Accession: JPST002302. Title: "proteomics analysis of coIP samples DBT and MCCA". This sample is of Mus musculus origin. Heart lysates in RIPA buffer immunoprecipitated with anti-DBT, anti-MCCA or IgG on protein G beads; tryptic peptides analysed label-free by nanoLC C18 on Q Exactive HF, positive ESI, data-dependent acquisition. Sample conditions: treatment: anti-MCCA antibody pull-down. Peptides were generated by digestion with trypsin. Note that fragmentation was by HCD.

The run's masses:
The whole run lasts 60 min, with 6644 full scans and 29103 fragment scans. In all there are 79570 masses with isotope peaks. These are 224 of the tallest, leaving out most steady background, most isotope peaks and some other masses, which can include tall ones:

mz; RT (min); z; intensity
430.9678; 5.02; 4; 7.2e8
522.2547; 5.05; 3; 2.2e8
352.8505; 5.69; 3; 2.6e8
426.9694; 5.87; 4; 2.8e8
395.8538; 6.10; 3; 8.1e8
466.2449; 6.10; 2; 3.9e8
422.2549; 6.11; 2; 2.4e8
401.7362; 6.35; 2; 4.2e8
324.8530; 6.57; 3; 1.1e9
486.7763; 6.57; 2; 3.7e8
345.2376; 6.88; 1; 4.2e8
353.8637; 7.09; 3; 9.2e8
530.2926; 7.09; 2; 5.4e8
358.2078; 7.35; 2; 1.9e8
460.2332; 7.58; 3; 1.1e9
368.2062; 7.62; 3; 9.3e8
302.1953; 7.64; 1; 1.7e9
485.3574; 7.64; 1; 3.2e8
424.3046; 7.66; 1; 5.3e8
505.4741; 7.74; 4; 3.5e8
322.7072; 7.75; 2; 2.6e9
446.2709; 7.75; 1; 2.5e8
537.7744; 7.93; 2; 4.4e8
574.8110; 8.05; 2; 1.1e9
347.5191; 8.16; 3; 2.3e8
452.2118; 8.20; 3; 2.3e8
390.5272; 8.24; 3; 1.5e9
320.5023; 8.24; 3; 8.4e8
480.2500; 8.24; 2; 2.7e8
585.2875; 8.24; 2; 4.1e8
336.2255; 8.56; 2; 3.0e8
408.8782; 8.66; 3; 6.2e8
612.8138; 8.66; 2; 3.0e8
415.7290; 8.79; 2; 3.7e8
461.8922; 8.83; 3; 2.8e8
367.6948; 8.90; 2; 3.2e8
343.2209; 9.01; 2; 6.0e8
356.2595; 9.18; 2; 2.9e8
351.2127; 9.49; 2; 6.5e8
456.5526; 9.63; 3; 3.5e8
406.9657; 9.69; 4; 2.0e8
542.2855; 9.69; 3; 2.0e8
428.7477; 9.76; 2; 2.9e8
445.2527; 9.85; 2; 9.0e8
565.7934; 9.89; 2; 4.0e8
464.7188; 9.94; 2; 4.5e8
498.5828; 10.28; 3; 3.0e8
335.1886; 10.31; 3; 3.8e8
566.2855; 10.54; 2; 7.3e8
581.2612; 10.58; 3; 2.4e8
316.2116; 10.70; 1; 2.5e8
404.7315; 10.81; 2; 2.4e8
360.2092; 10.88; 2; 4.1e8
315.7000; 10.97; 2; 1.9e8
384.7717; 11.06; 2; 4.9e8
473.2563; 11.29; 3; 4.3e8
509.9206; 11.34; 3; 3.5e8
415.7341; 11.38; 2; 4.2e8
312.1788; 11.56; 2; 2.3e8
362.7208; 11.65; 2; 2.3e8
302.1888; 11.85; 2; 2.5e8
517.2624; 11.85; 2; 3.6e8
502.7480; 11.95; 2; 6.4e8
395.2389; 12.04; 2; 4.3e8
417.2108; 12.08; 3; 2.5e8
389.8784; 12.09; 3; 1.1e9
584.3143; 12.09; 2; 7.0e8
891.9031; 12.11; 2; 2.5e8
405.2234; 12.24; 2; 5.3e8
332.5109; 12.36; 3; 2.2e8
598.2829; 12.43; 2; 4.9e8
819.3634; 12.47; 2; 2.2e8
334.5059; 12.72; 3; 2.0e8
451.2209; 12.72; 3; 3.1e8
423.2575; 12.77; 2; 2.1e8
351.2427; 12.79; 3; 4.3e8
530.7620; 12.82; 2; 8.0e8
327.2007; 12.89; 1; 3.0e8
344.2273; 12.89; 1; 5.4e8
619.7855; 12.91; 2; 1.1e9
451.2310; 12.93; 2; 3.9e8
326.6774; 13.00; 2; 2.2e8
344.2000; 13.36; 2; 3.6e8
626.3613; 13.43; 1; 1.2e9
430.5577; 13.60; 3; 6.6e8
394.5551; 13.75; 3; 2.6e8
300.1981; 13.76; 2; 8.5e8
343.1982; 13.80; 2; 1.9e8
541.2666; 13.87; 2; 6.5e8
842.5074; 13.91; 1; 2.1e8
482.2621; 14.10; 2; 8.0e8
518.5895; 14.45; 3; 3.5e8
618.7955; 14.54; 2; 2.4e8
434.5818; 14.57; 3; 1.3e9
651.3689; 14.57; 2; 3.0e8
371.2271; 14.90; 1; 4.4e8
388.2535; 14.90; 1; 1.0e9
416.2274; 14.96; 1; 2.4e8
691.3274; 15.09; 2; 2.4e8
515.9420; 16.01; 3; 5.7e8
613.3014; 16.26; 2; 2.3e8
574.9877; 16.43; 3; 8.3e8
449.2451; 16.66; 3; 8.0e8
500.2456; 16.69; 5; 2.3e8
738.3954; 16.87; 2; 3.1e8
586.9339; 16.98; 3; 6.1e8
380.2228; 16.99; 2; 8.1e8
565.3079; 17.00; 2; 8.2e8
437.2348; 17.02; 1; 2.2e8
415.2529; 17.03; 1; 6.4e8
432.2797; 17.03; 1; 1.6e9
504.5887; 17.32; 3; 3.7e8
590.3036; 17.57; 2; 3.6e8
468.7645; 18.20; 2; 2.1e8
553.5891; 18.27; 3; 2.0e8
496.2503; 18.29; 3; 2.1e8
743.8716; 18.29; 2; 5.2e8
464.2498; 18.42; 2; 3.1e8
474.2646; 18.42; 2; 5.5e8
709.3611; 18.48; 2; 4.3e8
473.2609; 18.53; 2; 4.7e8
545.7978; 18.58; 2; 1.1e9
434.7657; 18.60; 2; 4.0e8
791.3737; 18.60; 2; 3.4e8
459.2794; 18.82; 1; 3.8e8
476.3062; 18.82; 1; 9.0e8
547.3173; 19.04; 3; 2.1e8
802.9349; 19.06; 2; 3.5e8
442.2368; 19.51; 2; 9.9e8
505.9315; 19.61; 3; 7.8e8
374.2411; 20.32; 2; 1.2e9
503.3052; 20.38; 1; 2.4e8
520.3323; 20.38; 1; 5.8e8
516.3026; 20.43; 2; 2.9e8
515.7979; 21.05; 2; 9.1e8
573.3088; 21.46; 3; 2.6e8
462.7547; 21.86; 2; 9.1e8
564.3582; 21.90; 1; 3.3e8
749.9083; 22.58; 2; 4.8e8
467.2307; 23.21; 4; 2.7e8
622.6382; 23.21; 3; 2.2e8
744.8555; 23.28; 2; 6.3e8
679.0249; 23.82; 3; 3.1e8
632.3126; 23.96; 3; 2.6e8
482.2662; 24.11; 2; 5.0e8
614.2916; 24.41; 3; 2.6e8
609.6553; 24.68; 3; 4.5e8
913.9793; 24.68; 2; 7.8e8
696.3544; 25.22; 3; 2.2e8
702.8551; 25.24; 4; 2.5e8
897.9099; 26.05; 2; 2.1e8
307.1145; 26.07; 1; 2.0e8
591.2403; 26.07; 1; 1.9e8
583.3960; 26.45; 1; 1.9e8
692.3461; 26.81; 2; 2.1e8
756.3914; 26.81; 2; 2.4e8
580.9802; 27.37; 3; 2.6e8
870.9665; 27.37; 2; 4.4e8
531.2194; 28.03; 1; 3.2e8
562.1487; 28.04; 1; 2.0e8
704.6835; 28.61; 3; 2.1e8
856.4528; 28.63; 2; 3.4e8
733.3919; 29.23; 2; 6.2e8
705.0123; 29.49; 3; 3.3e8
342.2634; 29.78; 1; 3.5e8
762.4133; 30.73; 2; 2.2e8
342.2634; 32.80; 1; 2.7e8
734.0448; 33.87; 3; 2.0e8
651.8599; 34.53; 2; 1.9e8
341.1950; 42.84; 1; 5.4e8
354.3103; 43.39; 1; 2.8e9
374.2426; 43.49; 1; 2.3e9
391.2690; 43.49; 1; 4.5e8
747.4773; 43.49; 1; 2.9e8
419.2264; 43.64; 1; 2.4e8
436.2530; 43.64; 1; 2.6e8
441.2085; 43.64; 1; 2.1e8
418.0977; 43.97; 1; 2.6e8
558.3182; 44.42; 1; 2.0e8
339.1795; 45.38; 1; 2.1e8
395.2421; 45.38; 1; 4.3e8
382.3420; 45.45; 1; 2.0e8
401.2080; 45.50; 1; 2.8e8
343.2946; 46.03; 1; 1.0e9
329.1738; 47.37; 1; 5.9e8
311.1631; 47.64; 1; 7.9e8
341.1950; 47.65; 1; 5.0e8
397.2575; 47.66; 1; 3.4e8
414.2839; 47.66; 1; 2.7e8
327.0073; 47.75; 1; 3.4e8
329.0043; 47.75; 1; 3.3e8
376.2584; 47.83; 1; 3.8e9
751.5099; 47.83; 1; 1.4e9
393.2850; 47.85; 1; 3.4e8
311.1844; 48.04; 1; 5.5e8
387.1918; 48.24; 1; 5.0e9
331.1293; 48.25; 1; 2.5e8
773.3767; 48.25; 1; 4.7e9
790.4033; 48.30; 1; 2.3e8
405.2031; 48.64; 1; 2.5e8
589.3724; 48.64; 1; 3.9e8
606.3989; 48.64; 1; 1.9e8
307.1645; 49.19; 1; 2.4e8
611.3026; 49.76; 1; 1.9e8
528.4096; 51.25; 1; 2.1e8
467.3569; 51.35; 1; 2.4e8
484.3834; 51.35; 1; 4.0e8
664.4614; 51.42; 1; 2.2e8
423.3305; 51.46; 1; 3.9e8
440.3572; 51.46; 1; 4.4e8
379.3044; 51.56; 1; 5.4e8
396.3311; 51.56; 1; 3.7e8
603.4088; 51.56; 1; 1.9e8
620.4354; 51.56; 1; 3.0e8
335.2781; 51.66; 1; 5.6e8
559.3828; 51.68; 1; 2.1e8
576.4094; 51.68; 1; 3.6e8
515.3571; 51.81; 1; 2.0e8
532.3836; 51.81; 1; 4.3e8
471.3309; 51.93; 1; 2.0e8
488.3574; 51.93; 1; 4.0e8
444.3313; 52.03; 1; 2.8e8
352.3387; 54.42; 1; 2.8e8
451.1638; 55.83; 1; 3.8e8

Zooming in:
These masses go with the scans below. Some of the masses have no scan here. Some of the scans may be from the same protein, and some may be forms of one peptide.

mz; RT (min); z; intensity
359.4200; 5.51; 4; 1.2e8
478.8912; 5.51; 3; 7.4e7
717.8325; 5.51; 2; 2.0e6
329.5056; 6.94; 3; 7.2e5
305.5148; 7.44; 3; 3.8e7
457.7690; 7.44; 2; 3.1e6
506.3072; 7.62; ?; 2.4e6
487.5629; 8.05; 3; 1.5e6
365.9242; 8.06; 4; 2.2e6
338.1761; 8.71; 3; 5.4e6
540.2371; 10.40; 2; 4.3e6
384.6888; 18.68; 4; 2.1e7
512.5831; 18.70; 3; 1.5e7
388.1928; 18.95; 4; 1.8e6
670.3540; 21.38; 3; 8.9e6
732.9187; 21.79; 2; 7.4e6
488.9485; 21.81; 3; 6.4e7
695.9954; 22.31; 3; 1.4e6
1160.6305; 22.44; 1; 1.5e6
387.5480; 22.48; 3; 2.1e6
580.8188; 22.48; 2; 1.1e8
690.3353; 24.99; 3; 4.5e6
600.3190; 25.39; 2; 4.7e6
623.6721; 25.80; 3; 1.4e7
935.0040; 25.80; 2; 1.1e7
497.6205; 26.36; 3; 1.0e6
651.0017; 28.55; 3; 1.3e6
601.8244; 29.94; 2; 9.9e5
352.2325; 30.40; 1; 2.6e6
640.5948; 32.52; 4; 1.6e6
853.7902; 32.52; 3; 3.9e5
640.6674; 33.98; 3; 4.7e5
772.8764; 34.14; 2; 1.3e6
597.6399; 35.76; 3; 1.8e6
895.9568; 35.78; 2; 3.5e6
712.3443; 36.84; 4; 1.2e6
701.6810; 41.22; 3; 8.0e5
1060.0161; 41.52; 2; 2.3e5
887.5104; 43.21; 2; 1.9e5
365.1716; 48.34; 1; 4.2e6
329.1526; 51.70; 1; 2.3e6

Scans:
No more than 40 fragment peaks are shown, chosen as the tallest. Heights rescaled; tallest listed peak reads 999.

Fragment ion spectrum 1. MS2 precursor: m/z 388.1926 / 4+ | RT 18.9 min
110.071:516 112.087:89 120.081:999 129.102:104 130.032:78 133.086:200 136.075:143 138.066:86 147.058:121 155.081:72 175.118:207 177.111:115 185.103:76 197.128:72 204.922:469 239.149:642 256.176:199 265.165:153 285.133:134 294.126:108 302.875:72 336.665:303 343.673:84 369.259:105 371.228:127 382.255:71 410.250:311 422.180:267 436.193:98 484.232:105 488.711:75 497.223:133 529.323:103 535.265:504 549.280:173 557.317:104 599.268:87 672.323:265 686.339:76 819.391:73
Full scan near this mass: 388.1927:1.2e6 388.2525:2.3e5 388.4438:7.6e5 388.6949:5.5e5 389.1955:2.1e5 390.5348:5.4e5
Top hit: VRPGFC(+71.04)FHLC(+57.02)SR
P(correct): 90%
Fragment matches:
mz,ion
110.071,imm(H)
112.087,imm(R-NH3)
120.081,b2-NH3++
155.081,PG internal
175.118,y1
239.149,b2-NH3
256.176,b2
285.133,FH internal
336.665,y5++
382.255,a4
410.250,b4
422.180,y3
484.232,y11+++
488.711,y7-NH3++
497.223,y7++
529.323,a5
535.265,y4
557.317,b5
599.268,y9++
672.323,y5
819.391,y6

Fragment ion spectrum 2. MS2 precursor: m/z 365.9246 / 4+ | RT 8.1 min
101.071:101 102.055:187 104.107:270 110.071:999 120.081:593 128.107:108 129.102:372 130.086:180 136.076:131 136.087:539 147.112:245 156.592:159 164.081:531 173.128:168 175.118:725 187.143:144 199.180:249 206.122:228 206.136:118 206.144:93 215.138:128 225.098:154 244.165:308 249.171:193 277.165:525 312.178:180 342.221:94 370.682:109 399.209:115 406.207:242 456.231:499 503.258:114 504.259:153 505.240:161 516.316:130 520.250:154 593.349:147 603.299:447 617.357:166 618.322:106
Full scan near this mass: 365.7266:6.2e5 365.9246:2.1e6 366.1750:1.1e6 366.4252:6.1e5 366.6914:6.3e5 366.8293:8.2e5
Top hit: (+26.02)-HLENNSHFGSHR
P(correct): 85%
Not ruled out: something unlisted, 15%
Fragment matches:
mz,ion
102.055,imm(E)
110.071,imm(H)
120.081,imm(F)
136.087,a1
156.592,y2++
164.081,b1
175.118,y1
225.098,SH internal
249.171,a2
277.165,b2
312.178,y2
370.682,y6++
399.209,y3
406.207,b3
456.231,y4
520.250,b4
603.299,y5

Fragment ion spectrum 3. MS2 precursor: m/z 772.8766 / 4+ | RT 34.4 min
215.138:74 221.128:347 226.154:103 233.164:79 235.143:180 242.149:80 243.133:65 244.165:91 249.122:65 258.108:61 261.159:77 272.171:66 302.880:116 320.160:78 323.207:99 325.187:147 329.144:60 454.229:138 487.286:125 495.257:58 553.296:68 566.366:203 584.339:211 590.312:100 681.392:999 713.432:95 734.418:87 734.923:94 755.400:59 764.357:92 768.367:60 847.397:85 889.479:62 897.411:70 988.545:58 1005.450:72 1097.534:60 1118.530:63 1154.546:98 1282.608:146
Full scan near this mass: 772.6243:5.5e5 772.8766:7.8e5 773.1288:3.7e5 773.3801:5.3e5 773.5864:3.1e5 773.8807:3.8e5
Top hit: TFPVQEYFLEDC(+57.02)IQM(+15.99)TQFIPPPKDK with an M+1 precursor
P(correct): 60%
Not ruled out: something unlisted, 40%
Fragment matches:
mz,ion
215.138,LE-CO internal
221.128,a2
226.154,PK internal
233.164,FL-CO internal
235.143,y4-H2O++
242.149,IQ internal
243.133,LE internal
249.122,b2
258.108,QE internal
261.159,FL internal
323.207,PPK internal
325.187,PVQ internal
454.229,PVQE internal
487.286,y4
584.339,y5
681.392,y6
764.357,PVQEYF internal
768.367,parent-NH3++++
847.397,b7-H2O

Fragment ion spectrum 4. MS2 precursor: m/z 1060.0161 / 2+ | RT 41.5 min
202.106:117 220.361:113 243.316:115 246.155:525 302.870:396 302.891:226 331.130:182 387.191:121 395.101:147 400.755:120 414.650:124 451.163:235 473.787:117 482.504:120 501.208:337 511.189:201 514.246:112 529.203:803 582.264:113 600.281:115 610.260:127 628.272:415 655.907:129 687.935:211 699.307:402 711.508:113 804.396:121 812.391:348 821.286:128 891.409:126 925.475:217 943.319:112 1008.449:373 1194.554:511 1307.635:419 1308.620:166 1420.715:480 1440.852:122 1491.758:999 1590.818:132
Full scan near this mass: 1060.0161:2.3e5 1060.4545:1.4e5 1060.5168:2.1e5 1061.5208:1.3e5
Top hit: (+42.01)-FSDHVALLSVFQAWDDAR
P(correct): 30%
Not ruled out: something unlisted, 70%
Fragment matches:
mz,ion
246.155,y2
501.208,a4
511.189,b4-H2O
529.203,b4
610.260,b5-H2O
628.272,b5
699.307,b6
812.391,b7
925.475,b8
1008.449,y8
1194.554,y10
1307.635,y11
1420.715,y12
1491.758,y13
1590.818,y14

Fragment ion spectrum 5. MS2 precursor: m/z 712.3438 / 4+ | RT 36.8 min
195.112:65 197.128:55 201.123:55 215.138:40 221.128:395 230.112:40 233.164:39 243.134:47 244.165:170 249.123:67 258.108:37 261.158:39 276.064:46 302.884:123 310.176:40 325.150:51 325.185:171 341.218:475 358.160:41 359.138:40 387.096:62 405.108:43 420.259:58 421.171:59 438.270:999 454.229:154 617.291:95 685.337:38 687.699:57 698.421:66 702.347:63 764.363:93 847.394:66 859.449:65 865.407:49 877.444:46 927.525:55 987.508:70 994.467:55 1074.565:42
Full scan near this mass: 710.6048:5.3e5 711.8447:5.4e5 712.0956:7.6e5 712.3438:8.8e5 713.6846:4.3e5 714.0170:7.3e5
Top hit: TFPVQEYFLEDC(+57.02)IQM(+15.99)TQFIPPPK with an M+2 precursor
P(correct): 70%
Not ruled out: TFPVQEYFLEDC(+57.02)IQ(+0.98)M(+15.99)TQFIPPPK with an M+1 precursor, 20%
The extra dalton could be deamidation or an isotope peak.
Fragment matches under the best match:
mz,ion
195.112,PP internal
197.128,PV internal
215.138,LE-CO internal
221.128,a2
230.112,TQ internal
233.164,FL-CO internal
243.134,LE internal
244.165,y2
249.123,b2
258.108,QE internal
261.158,FL internal
276.064,DC(+57.02) internal
325.185,PVQ internal
341.218,y3
358.160,LED internal
387.096,EDC(+57.02)-H2O internal
405.108,EDC(+57.02) internal
420.259,y4-H2O
421.171,QEY internal
438.270,y4
454.229,PVQE internal
617.291,PVQEY internal
698.421,y6
702.347,b6
764.363,PVQEYF internal
847.394,b7-H2O
865.407,b7
927.525,y8
994.467,b8-H2O
1074.565,y9

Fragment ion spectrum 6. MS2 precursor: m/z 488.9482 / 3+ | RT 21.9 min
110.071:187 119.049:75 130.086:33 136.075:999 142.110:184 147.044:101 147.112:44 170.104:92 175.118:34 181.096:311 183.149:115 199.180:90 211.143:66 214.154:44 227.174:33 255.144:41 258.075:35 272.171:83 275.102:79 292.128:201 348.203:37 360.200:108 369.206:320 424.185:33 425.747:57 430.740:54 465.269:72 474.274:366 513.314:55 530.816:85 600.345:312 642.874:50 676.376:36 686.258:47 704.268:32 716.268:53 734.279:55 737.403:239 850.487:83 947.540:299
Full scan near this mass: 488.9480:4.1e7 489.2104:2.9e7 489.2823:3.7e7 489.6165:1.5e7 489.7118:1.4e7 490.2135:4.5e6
Top hit: YQILPLHSQIPR
P(correct): 99%
Fragment matches:
mz,ion
110.071,imm(H)
136.075,imm(Y)
175.118,y1
183.149,LP-CO internal
199.180,IL-CO internal
211.143,LP internal
227.174,IL internal
255.144,y2-NH3
272.171,y2
275.102,b2-NH3
292.128,b2
348.203,PLH internal
360.200,y6-H2O++
369.206,y6++
425.747,y7++
465.269,y8-H2O++
474.274,y8++
513.314,y4
530.816,y9++
600.345,y5
642.874,y11-NH3++
676.376,PLHSQI internal
737.403,y6
850.487,y7
947.540,y8

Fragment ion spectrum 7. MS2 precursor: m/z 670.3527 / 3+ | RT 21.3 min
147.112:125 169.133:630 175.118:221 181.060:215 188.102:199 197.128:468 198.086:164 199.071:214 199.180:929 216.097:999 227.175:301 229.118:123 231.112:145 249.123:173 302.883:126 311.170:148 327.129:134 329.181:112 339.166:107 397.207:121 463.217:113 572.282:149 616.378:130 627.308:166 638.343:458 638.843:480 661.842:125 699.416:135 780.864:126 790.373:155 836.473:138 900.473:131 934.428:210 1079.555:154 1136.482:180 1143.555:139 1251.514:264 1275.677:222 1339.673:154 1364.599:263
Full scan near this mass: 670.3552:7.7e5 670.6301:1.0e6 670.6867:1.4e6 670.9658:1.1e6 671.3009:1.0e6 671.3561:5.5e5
Top hit: IISQLDPVNEHM(+15.99)LNTIR
P(correct): 85%
Not ruled out: something unlisted, 15%
Fragment matches:
mz,ion
175.118,y1
199.180,a2
227.175,b2
311.170,PVN internal
329.181,ISQ internal
572.282,y9++
616.378,y5
699.416,y6-CH4SO
836.473,y7-CH4SO
900.473,y7
1079.555,y9-CH4SO
1143.555,y9
1275.677,y11-CH4SO
1339.673,y11

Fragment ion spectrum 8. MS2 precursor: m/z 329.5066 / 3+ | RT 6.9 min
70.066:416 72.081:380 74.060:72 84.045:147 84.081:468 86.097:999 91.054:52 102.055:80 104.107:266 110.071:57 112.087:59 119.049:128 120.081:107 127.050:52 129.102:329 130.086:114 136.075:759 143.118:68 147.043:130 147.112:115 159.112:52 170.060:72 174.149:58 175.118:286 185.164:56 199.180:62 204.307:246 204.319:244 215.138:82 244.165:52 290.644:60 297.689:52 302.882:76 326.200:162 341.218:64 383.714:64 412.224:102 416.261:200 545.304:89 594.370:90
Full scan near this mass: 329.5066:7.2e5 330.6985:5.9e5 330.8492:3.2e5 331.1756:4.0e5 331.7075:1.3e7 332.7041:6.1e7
Top hit: YGDGPRPPK
P(correct): 99%
Fragment matches:
mz,ion
70.066,imm(P)
74.060,y1++
84.081,imm(K-NH3)
112.087,imm(R-NH3)
129.102,y1-H2O
130.086,y1-NH3
136.075,imm(Y)
147.112,y1
244.165,y2
297.689,y5++
326.200,y6++
341.218,y3
383.714,y7++
412.224,y8++
594.370,y5

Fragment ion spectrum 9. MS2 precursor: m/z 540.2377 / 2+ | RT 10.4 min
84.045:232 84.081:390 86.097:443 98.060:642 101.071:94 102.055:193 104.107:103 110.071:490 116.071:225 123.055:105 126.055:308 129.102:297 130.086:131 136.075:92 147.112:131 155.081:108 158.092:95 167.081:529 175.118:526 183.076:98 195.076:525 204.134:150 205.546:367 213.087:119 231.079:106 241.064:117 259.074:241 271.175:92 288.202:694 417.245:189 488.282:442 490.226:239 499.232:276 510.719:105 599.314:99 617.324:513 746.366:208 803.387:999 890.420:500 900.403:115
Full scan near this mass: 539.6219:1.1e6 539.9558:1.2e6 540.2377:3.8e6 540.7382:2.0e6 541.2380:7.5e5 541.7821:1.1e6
Top hit: (+42.01)-M(+15.99)SGEEAEIR
P(correct): 90%
Fragment matches:
mz,ion
84.045,imm(E-H2O)
86.097,imm(L/I)
102.055,imm(E)
158.092,y1-NH3
175.118,y1
213.087,b2-CH4SO
259.074,b2-H2O
271.175,y2-NH3
288.202,y2
417.245,y3
488.282,y4
599.314,y5-H2O
617.324,y5
746.366,y6
803.387,y7
890.420,y8

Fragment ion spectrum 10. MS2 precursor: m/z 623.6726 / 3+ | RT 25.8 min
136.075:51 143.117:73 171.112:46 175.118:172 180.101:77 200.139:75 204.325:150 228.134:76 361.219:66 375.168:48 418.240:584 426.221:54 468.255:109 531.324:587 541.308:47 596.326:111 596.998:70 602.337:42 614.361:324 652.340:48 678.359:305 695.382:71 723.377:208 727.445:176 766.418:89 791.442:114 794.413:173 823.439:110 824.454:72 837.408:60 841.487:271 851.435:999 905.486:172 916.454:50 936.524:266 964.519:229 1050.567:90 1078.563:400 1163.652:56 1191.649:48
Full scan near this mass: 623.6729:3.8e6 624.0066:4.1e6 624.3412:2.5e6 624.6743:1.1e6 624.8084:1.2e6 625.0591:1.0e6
Top hit: (-17.03)-QISRPSAAGINLM(+15.99)IGSVR
P(correct): 99%
Fragment matches:
mz,ion
143.117,GI-CO internal
171.112,GI internal
175.118,y1
200.139,IN-CO internal
228.134,IN internal
361.219,y3
375.168,NLM(+15.99) internal
418.240,y4
426.221,b9++
468.255,b4
531.324,y5
596.326,b12++
602.337,parent-CH4SO+++
614.361,y6-CH4SO
652.340,b6
678.359,y6
695.382,a7
723.377,b7
727.445,y7-CH4SO
766.418,a8
791.442,y7
794.413,b8
823.439,a9
841.487,y8-CH4SO
851.435,b9
905.486,y8
936.524,a10
964.519,b10
1050.567,a11
1078.563,b11
1163.652,a12
1191.649,b12

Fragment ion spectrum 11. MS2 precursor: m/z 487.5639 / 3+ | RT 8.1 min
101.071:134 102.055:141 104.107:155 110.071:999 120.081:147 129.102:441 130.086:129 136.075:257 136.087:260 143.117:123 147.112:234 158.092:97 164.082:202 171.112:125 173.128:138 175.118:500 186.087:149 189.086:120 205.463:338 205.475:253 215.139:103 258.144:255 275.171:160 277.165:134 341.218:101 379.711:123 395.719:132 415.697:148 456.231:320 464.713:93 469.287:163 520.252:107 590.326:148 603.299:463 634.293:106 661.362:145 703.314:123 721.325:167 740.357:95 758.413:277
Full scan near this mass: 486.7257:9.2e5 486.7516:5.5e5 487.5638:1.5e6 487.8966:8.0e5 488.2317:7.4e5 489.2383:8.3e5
The same neutral mass as scan 2, in a different charge state and at about the same time. Shared peaks include that scan's b1, b2, b4, y1, y4 and y5.
Top hit: (+26.02)-HLENNSHFGSHR
P(correct): 85%
Not ruled out: something unlisted, 15%
Fragment matches:
mz,ion
102.055,imm(E)
110.071,imm(H)
120.081,imm(F)
136.087,a1
158.092,y1-NH3
164.082,b1
175.118,y1
277.165,b2
456.231,y4
520.252,b4
603.299,y5
634.293,b5
703.314,b6-H2O
721.325,b6
740.357,y6

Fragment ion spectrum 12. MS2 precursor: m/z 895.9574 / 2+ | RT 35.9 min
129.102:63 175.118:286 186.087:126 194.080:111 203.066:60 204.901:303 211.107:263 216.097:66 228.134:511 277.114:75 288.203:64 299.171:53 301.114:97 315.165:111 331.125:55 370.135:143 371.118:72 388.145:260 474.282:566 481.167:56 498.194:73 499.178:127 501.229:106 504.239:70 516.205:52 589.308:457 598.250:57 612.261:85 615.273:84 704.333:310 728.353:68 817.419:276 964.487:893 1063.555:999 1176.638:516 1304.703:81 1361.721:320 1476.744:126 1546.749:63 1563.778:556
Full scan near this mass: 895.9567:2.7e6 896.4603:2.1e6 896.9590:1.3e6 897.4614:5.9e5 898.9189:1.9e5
Top hit: VQSDGQIVFIDDWIR
P(correct): 99%
Fragment matches:
mz,ion
175.118,y1
186.087,GQ internal
203.066,SD internal
211.107,b2-NH3
216.097,QS internal
228.134,b2
288.203,y2
299.171,GQI internal
301.114,DGQ internal
315.165,b3
331.125,QSD internal
388.145,QSDG internal
474.282,y3
589.308,y4
598.250,b6-NH3
615.273,b6
704.333,y5
728.353,b7
817.419,y6
964.487,y7
1063.555,y8
1176.638,y9
1304.703,y10
1361.721,y11
1476.744,y12
1546.749,y13-NH3
1563.778,y13

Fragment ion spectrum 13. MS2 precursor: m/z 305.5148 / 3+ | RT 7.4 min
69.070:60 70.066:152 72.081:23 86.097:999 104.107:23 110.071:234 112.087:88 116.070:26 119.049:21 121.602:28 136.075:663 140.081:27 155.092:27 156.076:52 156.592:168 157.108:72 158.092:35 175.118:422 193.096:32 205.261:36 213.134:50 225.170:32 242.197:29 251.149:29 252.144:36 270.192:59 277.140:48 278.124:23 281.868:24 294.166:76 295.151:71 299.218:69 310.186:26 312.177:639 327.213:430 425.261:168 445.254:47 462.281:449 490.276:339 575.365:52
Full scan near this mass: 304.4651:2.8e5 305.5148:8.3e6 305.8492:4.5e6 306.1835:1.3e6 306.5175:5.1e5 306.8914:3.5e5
Top hit: RLGYIHR
P(correct): 99%
Fragment matches:
mz,ion
86.097,imm(L/I)
110.071,imm(H)
112.087,imm(R-NH3)
136.075,imm(Y)
156.592,y2++
157.108,y1-H2O
158.092,y1-NH3
175.118,y1
213.134,y3++
242.197,a2
251.149,IH internal
270.192,b2
294.166,y2-H2O
295.151,y2-NH3
299.218,a3
310.186,b3-NH3
312.177,y2
327.213,b3
425.261,y3
462.281,a4
490.276,b4

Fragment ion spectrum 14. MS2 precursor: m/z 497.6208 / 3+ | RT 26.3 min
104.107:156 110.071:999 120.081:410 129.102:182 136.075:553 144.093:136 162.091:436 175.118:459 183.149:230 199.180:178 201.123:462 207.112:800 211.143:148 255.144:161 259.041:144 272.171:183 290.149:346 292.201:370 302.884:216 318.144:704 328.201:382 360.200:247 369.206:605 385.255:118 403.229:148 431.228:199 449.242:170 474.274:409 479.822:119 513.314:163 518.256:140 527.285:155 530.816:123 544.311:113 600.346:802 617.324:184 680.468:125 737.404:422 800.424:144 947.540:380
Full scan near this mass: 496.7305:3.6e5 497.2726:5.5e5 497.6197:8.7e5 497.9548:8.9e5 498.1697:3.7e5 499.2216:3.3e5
Against scan 6, the neutral mass is about 26.02 Da heavier. The peaks in common include scan 6's y2, y4, y5, y6, y6++, y8, y8++ and y9++. Moved by the same mass: scan 6's b2 to 318.144.
Top hit: (+26.02)-YQILPLHSQIPR
P(correct): 85%
Not ruled out: something unlisted, 15%
Fragment matches:
mz,ion
110.071,imm(H)
136.075,imm(Y)
162.091,a1
175.118,y1
183.149,LP-CO internal
211.143,LP internal
255.144,y2-NH3
272.171,y2
290.149,a2
318.144,b2
360.200,y6-H2O++
369.206,y6++
385.255,y3
403.229,a3
431.228,b3
474.274,y8++
513.314,y4
527.285,b4-NH3
530.816,y9++
544.311,b4
600.346,y5
737.404,y6
947.540,y8

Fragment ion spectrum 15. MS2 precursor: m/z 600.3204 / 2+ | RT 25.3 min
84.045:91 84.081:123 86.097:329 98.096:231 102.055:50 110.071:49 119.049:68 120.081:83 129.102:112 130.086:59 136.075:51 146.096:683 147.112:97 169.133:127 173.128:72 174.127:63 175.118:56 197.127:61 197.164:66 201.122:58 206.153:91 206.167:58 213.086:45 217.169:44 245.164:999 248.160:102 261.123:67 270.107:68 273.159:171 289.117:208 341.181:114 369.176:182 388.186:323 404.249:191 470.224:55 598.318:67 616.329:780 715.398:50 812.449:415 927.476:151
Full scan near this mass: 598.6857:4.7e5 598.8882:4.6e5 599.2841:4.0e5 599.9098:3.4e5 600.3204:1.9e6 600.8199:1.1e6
Top hit: (+26.02)-VFDPVPDGVTK
P(correct): 85%
Not ruled out: something unlisted, 15%
Fragment matches:
mz,ion
84.081,imm(K-NH3)
98.096,a1
120.081,imm(F)
129.102,y1-H2O
130.086,y1-NH3
147.112,y1
169.133,PV-CO internal
173.128,VT-CO internal
197.127,PV internal
201.122,VT internal
213.086,DP internal
245.164,a2
248.160,y2
270.107,PDG internal
273.159,b2
369.176,VPDG internal
388.186,b3
404.249,y4
470.224,PDGVT internal
598.318,y6-H2O
616.329,y6
715.398,y7
812.449,y8
927.476,y9

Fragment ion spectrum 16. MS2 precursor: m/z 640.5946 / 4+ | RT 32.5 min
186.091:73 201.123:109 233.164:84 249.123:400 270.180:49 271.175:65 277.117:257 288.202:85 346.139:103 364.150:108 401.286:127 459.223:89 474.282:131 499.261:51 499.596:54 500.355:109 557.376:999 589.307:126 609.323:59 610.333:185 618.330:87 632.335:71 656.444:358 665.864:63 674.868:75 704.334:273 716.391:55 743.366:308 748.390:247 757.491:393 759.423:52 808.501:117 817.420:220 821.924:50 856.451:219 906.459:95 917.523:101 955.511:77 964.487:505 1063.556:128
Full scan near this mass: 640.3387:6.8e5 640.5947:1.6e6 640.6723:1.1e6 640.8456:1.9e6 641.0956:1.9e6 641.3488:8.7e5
Top hit: FESILPRPHASIM(+15.99)FC(+57.02)TVGVLLR
P(correct): 99%
Fragment matches:
mz,ion
201.123,SI internal
249.123,a2
270.180,GVL internal
271.175,y2-NH3
277.117,b2
288.202,y2
346.139,b3-H2O
364.150,b3
401.286,y3
459.223,b4-H2O
499.261,b13+++
499.596,b13+++ isotope
500.355,y4
557.376,y5
609.323,b11-H2O++
618.330,b11++
656.444,y6
665.864,b12-H2O++
674.868,b12++
748.390,b13++
757.491,y7
821.924,b14++
917.523,y8
Further peaks fit a co-eluting peptide: KVQSDGQIVFIDDWIR (3+, m/z 640.34): y3 474.282, y4 589.307, y5 704.334, b7 743.366, y6 817.420, b8 856.451, y7 964.487, y8 1063.556

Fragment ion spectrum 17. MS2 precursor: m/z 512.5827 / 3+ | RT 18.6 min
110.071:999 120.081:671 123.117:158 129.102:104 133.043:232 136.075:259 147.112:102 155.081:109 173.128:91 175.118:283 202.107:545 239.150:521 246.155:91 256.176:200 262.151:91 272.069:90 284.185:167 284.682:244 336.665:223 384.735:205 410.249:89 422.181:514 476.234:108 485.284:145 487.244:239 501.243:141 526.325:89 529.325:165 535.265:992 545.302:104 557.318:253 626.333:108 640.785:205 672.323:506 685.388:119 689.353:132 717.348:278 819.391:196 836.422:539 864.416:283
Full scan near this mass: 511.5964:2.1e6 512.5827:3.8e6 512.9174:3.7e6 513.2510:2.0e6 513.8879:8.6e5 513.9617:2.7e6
Against scan 1, this peptide measures about 14.02 Da lighter. The peaks in common include scan 1's b4, b5, y1, y3, y4, y5, y5++ and y6.
Top hit: VRPGFC(+57.02)FHLC(+57.02)SR
P(correct): 99%
Fragment matches:
mz,ion
110.071,imm(H)
120.081,b2-NH3++
133.043,imm(C(cam))
155.081,PG internal
175.118,y1
239.150,b2-NH3
256.176,b2
262.151,y2
336.665,y5++
410.249,b4
422.181,y3
501.243,b8++
529.325,a5
535.265,y4
557.318,b5
640.785,y10++
672.323,y5
689.353,a6
717.348,b6
819.391,y6
836.422,a7
864.416,b7

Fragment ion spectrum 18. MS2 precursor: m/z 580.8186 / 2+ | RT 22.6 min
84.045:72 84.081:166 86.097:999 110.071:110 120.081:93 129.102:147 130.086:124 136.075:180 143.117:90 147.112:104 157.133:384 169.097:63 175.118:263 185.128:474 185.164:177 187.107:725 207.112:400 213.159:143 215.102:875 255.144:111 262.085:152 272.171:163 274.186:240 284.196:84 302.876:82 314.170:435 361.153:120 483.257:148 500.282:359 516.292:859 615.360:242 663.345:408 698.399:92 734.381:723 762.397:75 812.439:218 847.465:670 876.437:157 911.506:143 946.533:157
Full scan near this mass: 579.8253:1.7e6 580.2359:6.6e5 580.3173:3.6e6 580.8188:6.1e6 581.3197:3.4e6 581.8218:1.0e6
Top hit: DVVLAYPEVR
P(correct): 99%
Fragment matches:
mz,ion
84.045,imm(E-H2O)
86.097,imm(L/I)
136.075,imm(Y)
157.133,LA-CO internal
175.118,y1
185.128,LA internal
185.164,VL-CO internal
187.107,a2
213.159,VL internal
215.102,b2
274.186,y2
284.196,VLA internal
314.170,b3
483.257,y4-NH3
500.282,y4
663.345,y5
734.381,y6
847.465,y7
946.533,y8

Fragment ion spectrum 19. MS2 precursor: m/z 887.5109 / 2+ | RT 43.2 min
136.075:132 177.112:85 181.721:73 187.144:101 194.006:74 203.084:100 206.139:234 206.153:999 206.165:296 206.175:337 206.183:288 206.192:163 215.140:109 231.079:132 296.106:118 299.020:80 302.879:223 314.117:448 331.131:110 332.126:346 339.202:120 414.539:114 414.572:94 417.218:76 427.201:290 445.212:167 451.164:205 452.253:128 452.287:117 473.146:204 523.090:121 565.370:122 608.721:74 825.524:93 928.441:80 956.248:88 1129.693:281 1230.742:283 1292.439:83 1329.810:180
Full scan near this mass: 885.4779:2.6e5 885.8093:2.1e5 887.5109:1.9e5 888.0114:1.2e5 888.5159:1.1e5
Top hit: (+42.01)-GMTLVTPLQLLLFASK
P(correct): 40%
Not ruled out: something unlisted, 60%
Fragment matches:
mz,ion
203.084,a2
231.079,b2
314.117,b3-H2O
332.126,b3
339.202,PLQ internal
417.218,a4
427.201,b4-H2O
445.212,b4
452.253,y4
452.287,PLQL internal
565.370,PLQLL internal
1129.693,y10
1230.742,y11
1329.810,y12

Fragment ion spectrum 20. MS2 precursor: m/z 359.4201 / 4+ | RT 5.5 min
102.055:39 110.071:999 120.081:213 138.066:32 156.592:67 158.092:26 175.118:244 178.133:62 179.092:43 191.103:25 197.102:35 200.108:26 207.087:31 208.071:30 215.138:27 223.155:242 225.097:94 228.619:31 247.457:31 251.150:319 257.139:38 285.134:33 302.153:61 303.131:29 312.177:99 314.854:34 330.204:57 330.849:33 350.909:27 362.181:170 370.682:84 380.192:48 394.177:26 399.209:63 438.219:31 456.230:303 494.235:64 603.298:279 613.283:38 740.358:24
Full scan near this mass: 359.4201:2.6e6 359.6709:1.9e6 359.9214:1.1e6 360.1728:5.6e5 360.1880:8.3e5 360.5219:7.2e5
Relative to scan 2, the neutral mass is about 26.02 Da lighter. Shared peaks include scan 2's y1, y2, y2++, y3, y4, y5 and y6++. Shifted by that mass: scan 2's b2 to 251.150, b3 to 380.192, b4 to 494.235.
Top hit: HLENNSHFGSHR
P(correct): 99%
Fragment matches:
mz,ion
102.055,imm(E)
110.071,imm(H)
120.081,imm(F)
156.592,y2++
158.092,y1-NH3
175.118,y1
191.103,y3-H2O++
197.102,SH-CO internal
200.108,y3++
207.087,SH-H2O internal
223.155,a2
225.097,SH internal
228.619,y4++
247.457,y6+++
251.150,b2
257.139,HF-CO internal
285.134,HF internal
302.153,y5++
312.177,y2
362.181,b3-H2O
370.682,y6++
380.192,b3
399.209,y3
438.219,y4-H2O
456.230,y4
494.235,b4
603.298,y5
740.358,y6

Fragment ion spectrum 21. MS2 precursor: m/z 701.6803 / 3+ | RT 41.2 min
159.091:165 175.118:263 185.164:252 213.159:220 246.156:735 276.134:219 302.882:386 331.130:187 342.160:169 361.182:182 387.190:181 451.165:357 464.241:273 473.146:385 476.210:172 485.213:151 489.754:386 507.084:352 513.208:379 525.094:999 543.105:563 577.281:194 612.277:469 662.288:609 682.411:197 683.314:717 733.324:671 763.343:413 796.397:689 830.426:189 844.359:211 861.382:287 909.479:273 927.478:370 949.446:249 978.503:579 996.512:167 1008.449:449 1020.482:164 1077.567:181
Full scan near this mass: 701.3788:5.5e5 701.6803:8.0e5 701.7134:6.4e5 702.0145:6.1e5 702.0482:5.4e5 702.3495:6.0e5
Top hit: (+26.02)-FSDHVALLSVFQAWDDAR
P(correct): 70%
Not ruled out: something unlisted, 30%
Fragment matches:
mz,ion
159.091,imm(W)
175.118,y1
246.156,y2
276.134,FQ internal
342.160,b6++
361.182,y3
476.210,y4
485.213,a4
489.754,b9-H2O++
513.208,b4
612.277,b5
662.288,y5
683.314,b6
733.324,y6
796.397,b7
844.359,y7-NH3
861.382,y7
909.479,b8
978.503,b9-H2O
996.512,b9
1008.449,y8
1077.567,b10-H2O

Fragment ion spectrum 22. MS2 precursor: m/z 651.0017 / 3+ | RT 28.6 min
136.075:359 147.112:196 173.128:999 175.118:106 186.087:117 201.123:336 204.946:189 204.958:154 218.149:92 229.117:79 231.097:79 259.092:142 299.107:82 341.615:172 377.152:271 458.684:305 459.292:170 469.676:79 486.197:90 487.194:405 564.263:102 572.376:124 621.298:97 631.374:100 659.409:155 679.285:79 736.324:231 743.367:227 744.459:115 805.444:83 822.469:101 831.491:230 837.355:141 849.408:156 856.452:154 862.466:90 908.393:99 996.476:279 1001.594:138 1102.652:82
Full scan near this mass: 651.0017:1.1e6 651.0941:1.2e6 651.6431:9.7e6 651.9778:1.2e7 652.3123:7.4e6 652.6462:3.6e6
Top hit: KVQSDGQIVFIDDW(+31.99)IR
P(correct): 40%
Not ruled out: something unlisted, 60%
Fragment matches:
mz,ion
175.118,y1
621.298,y4
736.324,y5
743.367,b7
849.408,y6
856.452,b8
996.476,y7

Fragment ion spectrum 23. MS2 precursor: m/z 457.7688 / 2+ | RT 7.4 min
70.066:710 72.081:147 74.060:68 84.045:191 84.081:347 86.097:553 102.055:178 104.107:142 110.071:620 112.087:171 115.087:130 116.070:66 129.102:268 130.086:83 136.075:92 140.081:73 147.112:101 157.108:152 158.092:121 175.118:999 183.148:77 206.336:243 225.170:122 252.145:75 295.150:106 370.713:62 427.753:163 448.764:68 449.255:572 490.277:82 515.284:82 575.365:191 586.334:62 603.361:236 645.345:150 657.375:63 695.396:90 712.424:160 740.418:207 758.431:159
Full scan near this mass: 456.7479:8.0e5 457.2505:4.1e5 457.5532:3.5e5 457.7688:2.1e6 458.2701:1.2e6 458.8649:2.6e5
Top hit: RLGYIHR
P(correct): 99%
Fragment matches:
mz,ion
86.097,imm(L/I)
110.071,imm(H)
112.087,imm(R-NH3)
136.075,imm(Y)
157.108,y1-H2O
158.092,y1-NH3
175.118,y1
295.150,y2-NH3
370.713,b6++
448.764,parent-H2O++
449.255,parent-NH3++
490.277,b4
575.365,a5
586.334,b5-NH3
603.361,b5
645.345,y5
712.424,a6
740.418,b6
758.431,y6

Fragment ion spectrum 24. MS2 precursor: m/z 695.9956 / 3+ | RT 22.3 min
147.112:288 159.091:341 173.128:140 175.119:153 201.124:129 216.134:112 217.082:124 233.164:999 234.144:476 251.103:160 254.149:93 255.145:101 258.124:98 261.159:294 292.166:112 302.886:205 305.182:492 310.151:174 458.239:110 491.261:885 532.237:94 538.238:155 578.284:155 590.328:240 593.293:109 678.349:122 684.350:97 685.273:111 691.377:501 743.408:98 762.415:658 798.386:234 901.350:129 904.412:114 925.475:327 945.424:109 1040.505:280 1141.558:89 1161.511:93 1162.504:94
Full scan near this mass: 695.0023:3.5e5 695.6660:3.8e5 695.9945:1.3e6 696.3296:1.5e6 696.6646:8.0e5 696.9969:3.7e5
Top hit: LFTAHNNM(+15.99)TN(+0.98)YATVWASK
P(correct): 99%
Fragment matches:
mz,ion
147.112,y1
159.091,imm(W)
173.128,TV-CO internal
201.124,TV internal
216.134,y2-H2O
217.082,TN(+0.98) internal
233.164,a2
234.144,y2
258.124,WA internal
261.159,b2
305.182,y3
310.151,TAH internal
458.239,ATVW internal
491.261,y4
590.328,y5
684.350,b6
691.377,y6
762.415,y7
798.386,b7
904.412,y16-H2O++
925.475,y8
945.424,b8
1040.505,y9
1141.558,y10
1161.511,b10

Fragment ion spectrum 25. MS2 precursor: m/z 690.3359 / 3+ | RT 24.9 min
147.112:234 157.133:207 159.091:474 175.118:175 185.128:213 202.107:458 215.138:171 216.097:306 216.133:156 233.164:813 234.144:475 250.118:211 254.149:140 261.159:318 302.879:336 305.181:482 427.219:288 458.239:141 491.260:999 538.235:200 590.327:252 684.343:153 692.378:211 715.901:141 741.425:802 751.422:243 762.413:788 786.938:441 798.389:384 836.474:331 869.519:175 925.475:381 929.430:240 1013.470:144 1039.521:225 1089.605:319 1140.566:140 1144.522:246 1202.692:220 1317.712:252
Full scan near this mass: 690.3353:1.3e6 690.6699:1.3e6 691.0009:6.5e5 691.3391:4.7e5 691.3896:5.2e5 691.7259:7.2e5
Against scan 24, the neutral mass is about 16.98 Da lighter. Recurring here: scan 24's b7, y1, y2, y3, y4, y5, y7 and y8. Shifted by that mass: scan 24's b10 to 1144.522.
Top hit: LFTAHNNMTNYATVWASK
P(correct): 99%
Fragment matches:
mz,ion
147.112,y1
159.091,imm(W)
216.097,TN internal
216.133,y2-H2O
233.164,a2
234.144,y2
261.159,b2
305.181,y3
458.239,ATVW internal
491.260,y4
590.327,y5
684.343,b6
762.413,y7
798.389,b7
925.475,y8
929.430,b8
1039.521,y9
1140.566,y10
1144.522,b10

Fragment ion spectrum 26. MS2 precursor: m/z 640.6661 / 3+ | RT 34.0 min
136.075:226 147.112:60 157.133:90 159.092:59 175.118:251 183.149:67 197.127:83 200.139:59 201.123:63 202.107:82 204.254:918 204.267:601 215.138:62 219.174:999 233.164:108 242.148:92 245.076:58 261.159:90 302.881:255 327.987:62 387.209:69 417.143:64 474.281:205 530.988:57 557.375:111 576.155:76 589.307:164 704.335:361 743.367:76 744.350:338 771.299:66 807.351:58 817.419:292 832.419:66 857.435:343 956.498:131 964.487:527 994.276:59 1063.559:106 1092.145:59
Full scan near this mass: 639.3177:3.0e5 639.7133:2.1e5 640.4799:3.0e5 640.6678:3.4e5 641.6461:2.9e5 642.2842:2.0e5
Relative to scan 12, the neutral mass is about 129.08 Da heavier. Shared peaks include scan 12's y1, y3, y4, y5, y6, y7 and y8. Shifted by that mass: scan 12's b6 to 744.350 (b7 here), b7 to 857.435 (b8 here).
Top hit: KVQSDGQ(+0.98)IVFIDDWIR
P(correct): 50%
Not ruled out: KVQ(+0.98)SDGQIVFIDDWIR, 45%
The fragments leave the site open.
Fragment matches under the best match:
mz,ion
159.092,imm(W)
175.118,y1
417.143,DDW internal
474.281,y3
589.307,y4
704.335,y5
744.350,b7
817.419,y6
857.435,b8
956.498,b9
964.487,y7
1063.559,y8

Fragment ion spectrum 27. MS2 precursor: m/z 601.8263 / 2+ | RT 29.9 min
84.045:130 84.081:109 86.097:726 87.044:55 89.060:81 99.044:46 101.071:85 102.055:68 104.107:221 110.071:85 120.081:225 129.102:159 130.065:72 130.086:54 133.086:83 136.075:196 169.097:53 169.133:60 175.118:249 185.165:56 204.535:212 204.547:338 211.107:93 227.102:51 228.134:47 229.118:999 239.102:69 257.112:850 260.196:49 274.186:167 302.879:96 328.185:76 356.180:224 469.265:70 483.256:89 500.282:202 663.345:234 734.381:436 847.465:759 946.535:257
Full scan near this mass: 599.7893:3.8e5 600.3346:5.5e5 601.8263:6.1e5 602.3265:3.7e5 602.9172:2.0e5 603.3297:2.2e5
Compared with scan 18, this peptide measures about 42.02 Da heavier. Recurring here: scan 18's y1, y2, y4, y5, y6, y7 and y8. Shifted by that mass: that scan's b2 to 257.112, b3 to 356.180.
Top hit: (+42.01)-DVVLAYPEVR
P(correct): 80%
Not ruled out: something unlisted, 20%
Fragment matches:
mz,ion
84.045,imm(E-H2O)
86.097,imm(L/I)
102.055,imm(E)
136.075,imm(Y)
175.118,y1
227.102,PE internal
229.118,a2
239.102,b2-H2O
257.112,b2
274.186,y2
328.185,a3
356.180,b3
469.265,b4
483.256,y4-NH3
500.282,y4
663.345,y5
734.381,y6
847.465,y7
946.535,y8

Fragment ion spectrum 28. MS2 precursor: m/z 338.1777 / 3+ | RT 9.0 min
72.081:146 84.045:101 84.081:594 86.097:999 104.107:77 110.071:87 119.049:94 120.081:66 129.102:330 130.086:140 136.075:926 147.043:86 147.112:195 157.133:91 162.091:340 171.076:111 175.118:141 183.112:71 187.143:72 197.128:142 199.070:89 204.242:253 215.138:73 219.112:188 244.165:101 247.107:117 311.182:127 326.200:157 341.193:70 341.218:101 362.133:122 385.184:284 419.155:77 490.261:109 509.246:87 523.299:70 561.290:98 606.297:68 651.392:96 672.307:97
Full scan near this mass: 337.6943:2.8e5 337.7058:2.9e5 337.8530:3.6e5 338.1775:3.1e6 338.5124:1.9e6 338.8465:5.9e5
Relative to scan 8, this peptide measures about 26.01 Da heavier. The peaks in common include scan 8's y1, y2, y3 and y6++.
Top hit: (+26.02)-YGDGPRPPK
P(correct): 85%
Not ruled out: something unlisted, 15%
Fragment matches:
mz,ion
84.081,imm(K-NH3)
129.102,y1-H2O
130.086,y1-NH3
136.075,imm(Y)
147.112,y1
162.091,a1
219.112,a2
244.165,y2
247.107,b2
311.182,GPR internal
326.200,y6++
341.218,y3
362.133,b3
385.184,b7++
419.155,b4
651.392,y6
672.307,b6

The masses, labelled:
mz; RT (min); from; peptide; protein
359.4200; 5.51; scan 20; HLENNSHFGSHR; Dhx9
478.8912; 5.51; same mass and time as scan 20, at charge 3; HLENNSHFGSHR; Dhx9
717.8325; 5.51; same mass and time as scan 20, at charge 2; HLENNSHFGSHR; Dhx9
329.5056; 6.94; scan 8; YGDGPRPPK; Dhx9
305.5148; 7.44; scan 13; RLGYIHR; Dhx9
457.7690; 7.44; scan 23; RLGYIHR; Dhx9
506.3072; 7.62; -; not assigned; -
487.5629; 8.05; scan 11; (+26.02)-HLENNSHFGSHR; Dhx9
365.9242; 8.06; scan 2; (+26.02)-HLENNSHFGSHR; Dhx9
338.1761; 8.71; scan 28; (+26.02)-YGDGPRPPK; Dhx9
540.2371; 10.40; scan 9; (+42.01)-M(+15.99)SGEEAEIR; Dhx9
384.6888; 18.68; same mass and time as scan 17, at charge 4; VRPGFC(+57.02)FHLC(+57.02)SR; Dhx9
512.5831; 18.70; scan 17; VRPGFC(+57.02)FHLC(+57.02)SR; Dhx9
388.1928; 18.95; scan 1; VRPGFC(+71.04)FHLC(+57.02)SR; Dhx9
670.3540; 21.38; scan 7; IISQLDPVNEHM(+15.99)LNTIR; Dhx9
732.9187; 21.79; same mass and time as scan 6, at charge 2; YQILPLHSQIPR; Dhx9
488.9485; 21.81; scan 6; YQILPLHSQIPR; Dhx9
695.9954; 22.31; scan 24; LFTAHNNM(+15.99)TN(+0.98)YATVWASK; Dhx9
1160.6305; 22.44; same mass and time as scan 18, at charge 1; DVVLAYPEVR; Dhx9
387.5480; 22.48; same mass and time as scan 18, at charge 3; DVVLAYPEVR; Dhx9
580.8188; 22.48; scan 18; DVVLAYPEVR; Dhx9
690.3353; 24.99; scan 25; LFTAHNNMTNYATVWASK; Dhx9
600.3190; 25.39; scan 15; (+26.02)-VFDPVPDGVTK; Dhx9
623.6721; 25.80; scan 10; (-17.03)-QISRPSAAGINLM(+15.99)IGSVR; Dhx9
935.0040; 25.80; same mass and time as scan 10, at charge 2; (-17.03)-QISRPSAAGINLM(+15.99)IGSVR; Dhx9
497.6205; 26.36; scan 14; (+26.02)-YQILPLHSQIPR; Dhx9
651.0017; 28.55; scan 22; KVQSDGQIVFIDDW(+31.99)IR (only a guess); Dhx9, if the peptide is right
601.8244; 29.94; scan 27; (+42.01)-DVVLAYPEVR (uncertain); Dhx9, if the peptide is right
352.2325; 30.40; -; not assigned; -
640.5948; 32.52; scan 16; FESILPRPHASIM(+15.99)FC(+57.02)TVGVLLR; Dhx9
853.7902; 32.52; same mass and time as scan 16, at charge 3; FESILPRPHASIM(+15.99)FC(+57.02)TVGVLLR; Dhx9
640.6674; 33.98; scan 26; KVQSDGQ(+0.98)IVFIDDWIR (site uncertain); Dhx9
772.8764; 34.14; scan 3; TFPVQEYFLEDC(+57.02)IQM(+15.99)TQFIPPPKDK with an M+1 precursor (uncertain); Dhx9, if the peptide is right
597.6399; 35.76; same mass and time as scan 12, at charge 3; VQSDGQIVFIDDWIR; Dhx9
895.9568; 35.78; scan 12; VQSDGQIVFIDDWIR; Dhx9
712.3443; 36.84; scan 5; TFPVQEYFLEDC(+57.02)IQM(+15.99)TQFIPPPK with an M+2 precursor (uncertain); Dhx9
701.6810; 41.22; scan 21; (+26.02)-FSDHVALLSVFQAWDDAR (uncertain); Dhx9, if the peptide is right
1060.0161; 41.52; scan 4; (+42.01)-FSDHVALLSVFQAWDDAR (only a guess); Dhx9, if the peptide is right
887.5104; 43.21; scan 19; (+42.01)-GMTLVTPLQLLLFASK (only a guess); Dhx9, if the peptide is right
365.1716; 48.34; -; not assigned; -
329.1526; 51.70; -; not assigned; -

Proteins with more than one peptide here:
- Scans 1, 2, 5, 6, 7, 8, 9, 10, 11, 12, 13, 14, 15, 16, 17, 18, 20, 23, 24, 25, 26 and 28: 15 peptides of ATP-dependent RNA helicase A (Dhx9, O70133). These scans cover residues 477-498, 531-540, 569-591, 671-694, 700-710, 740-757, 770-781, 901-907, 932-940, 1076-1091 and 1121-1164 of its 1380 residues. Scans 3, 4, 19, 21, 22 and 27 may belong here too.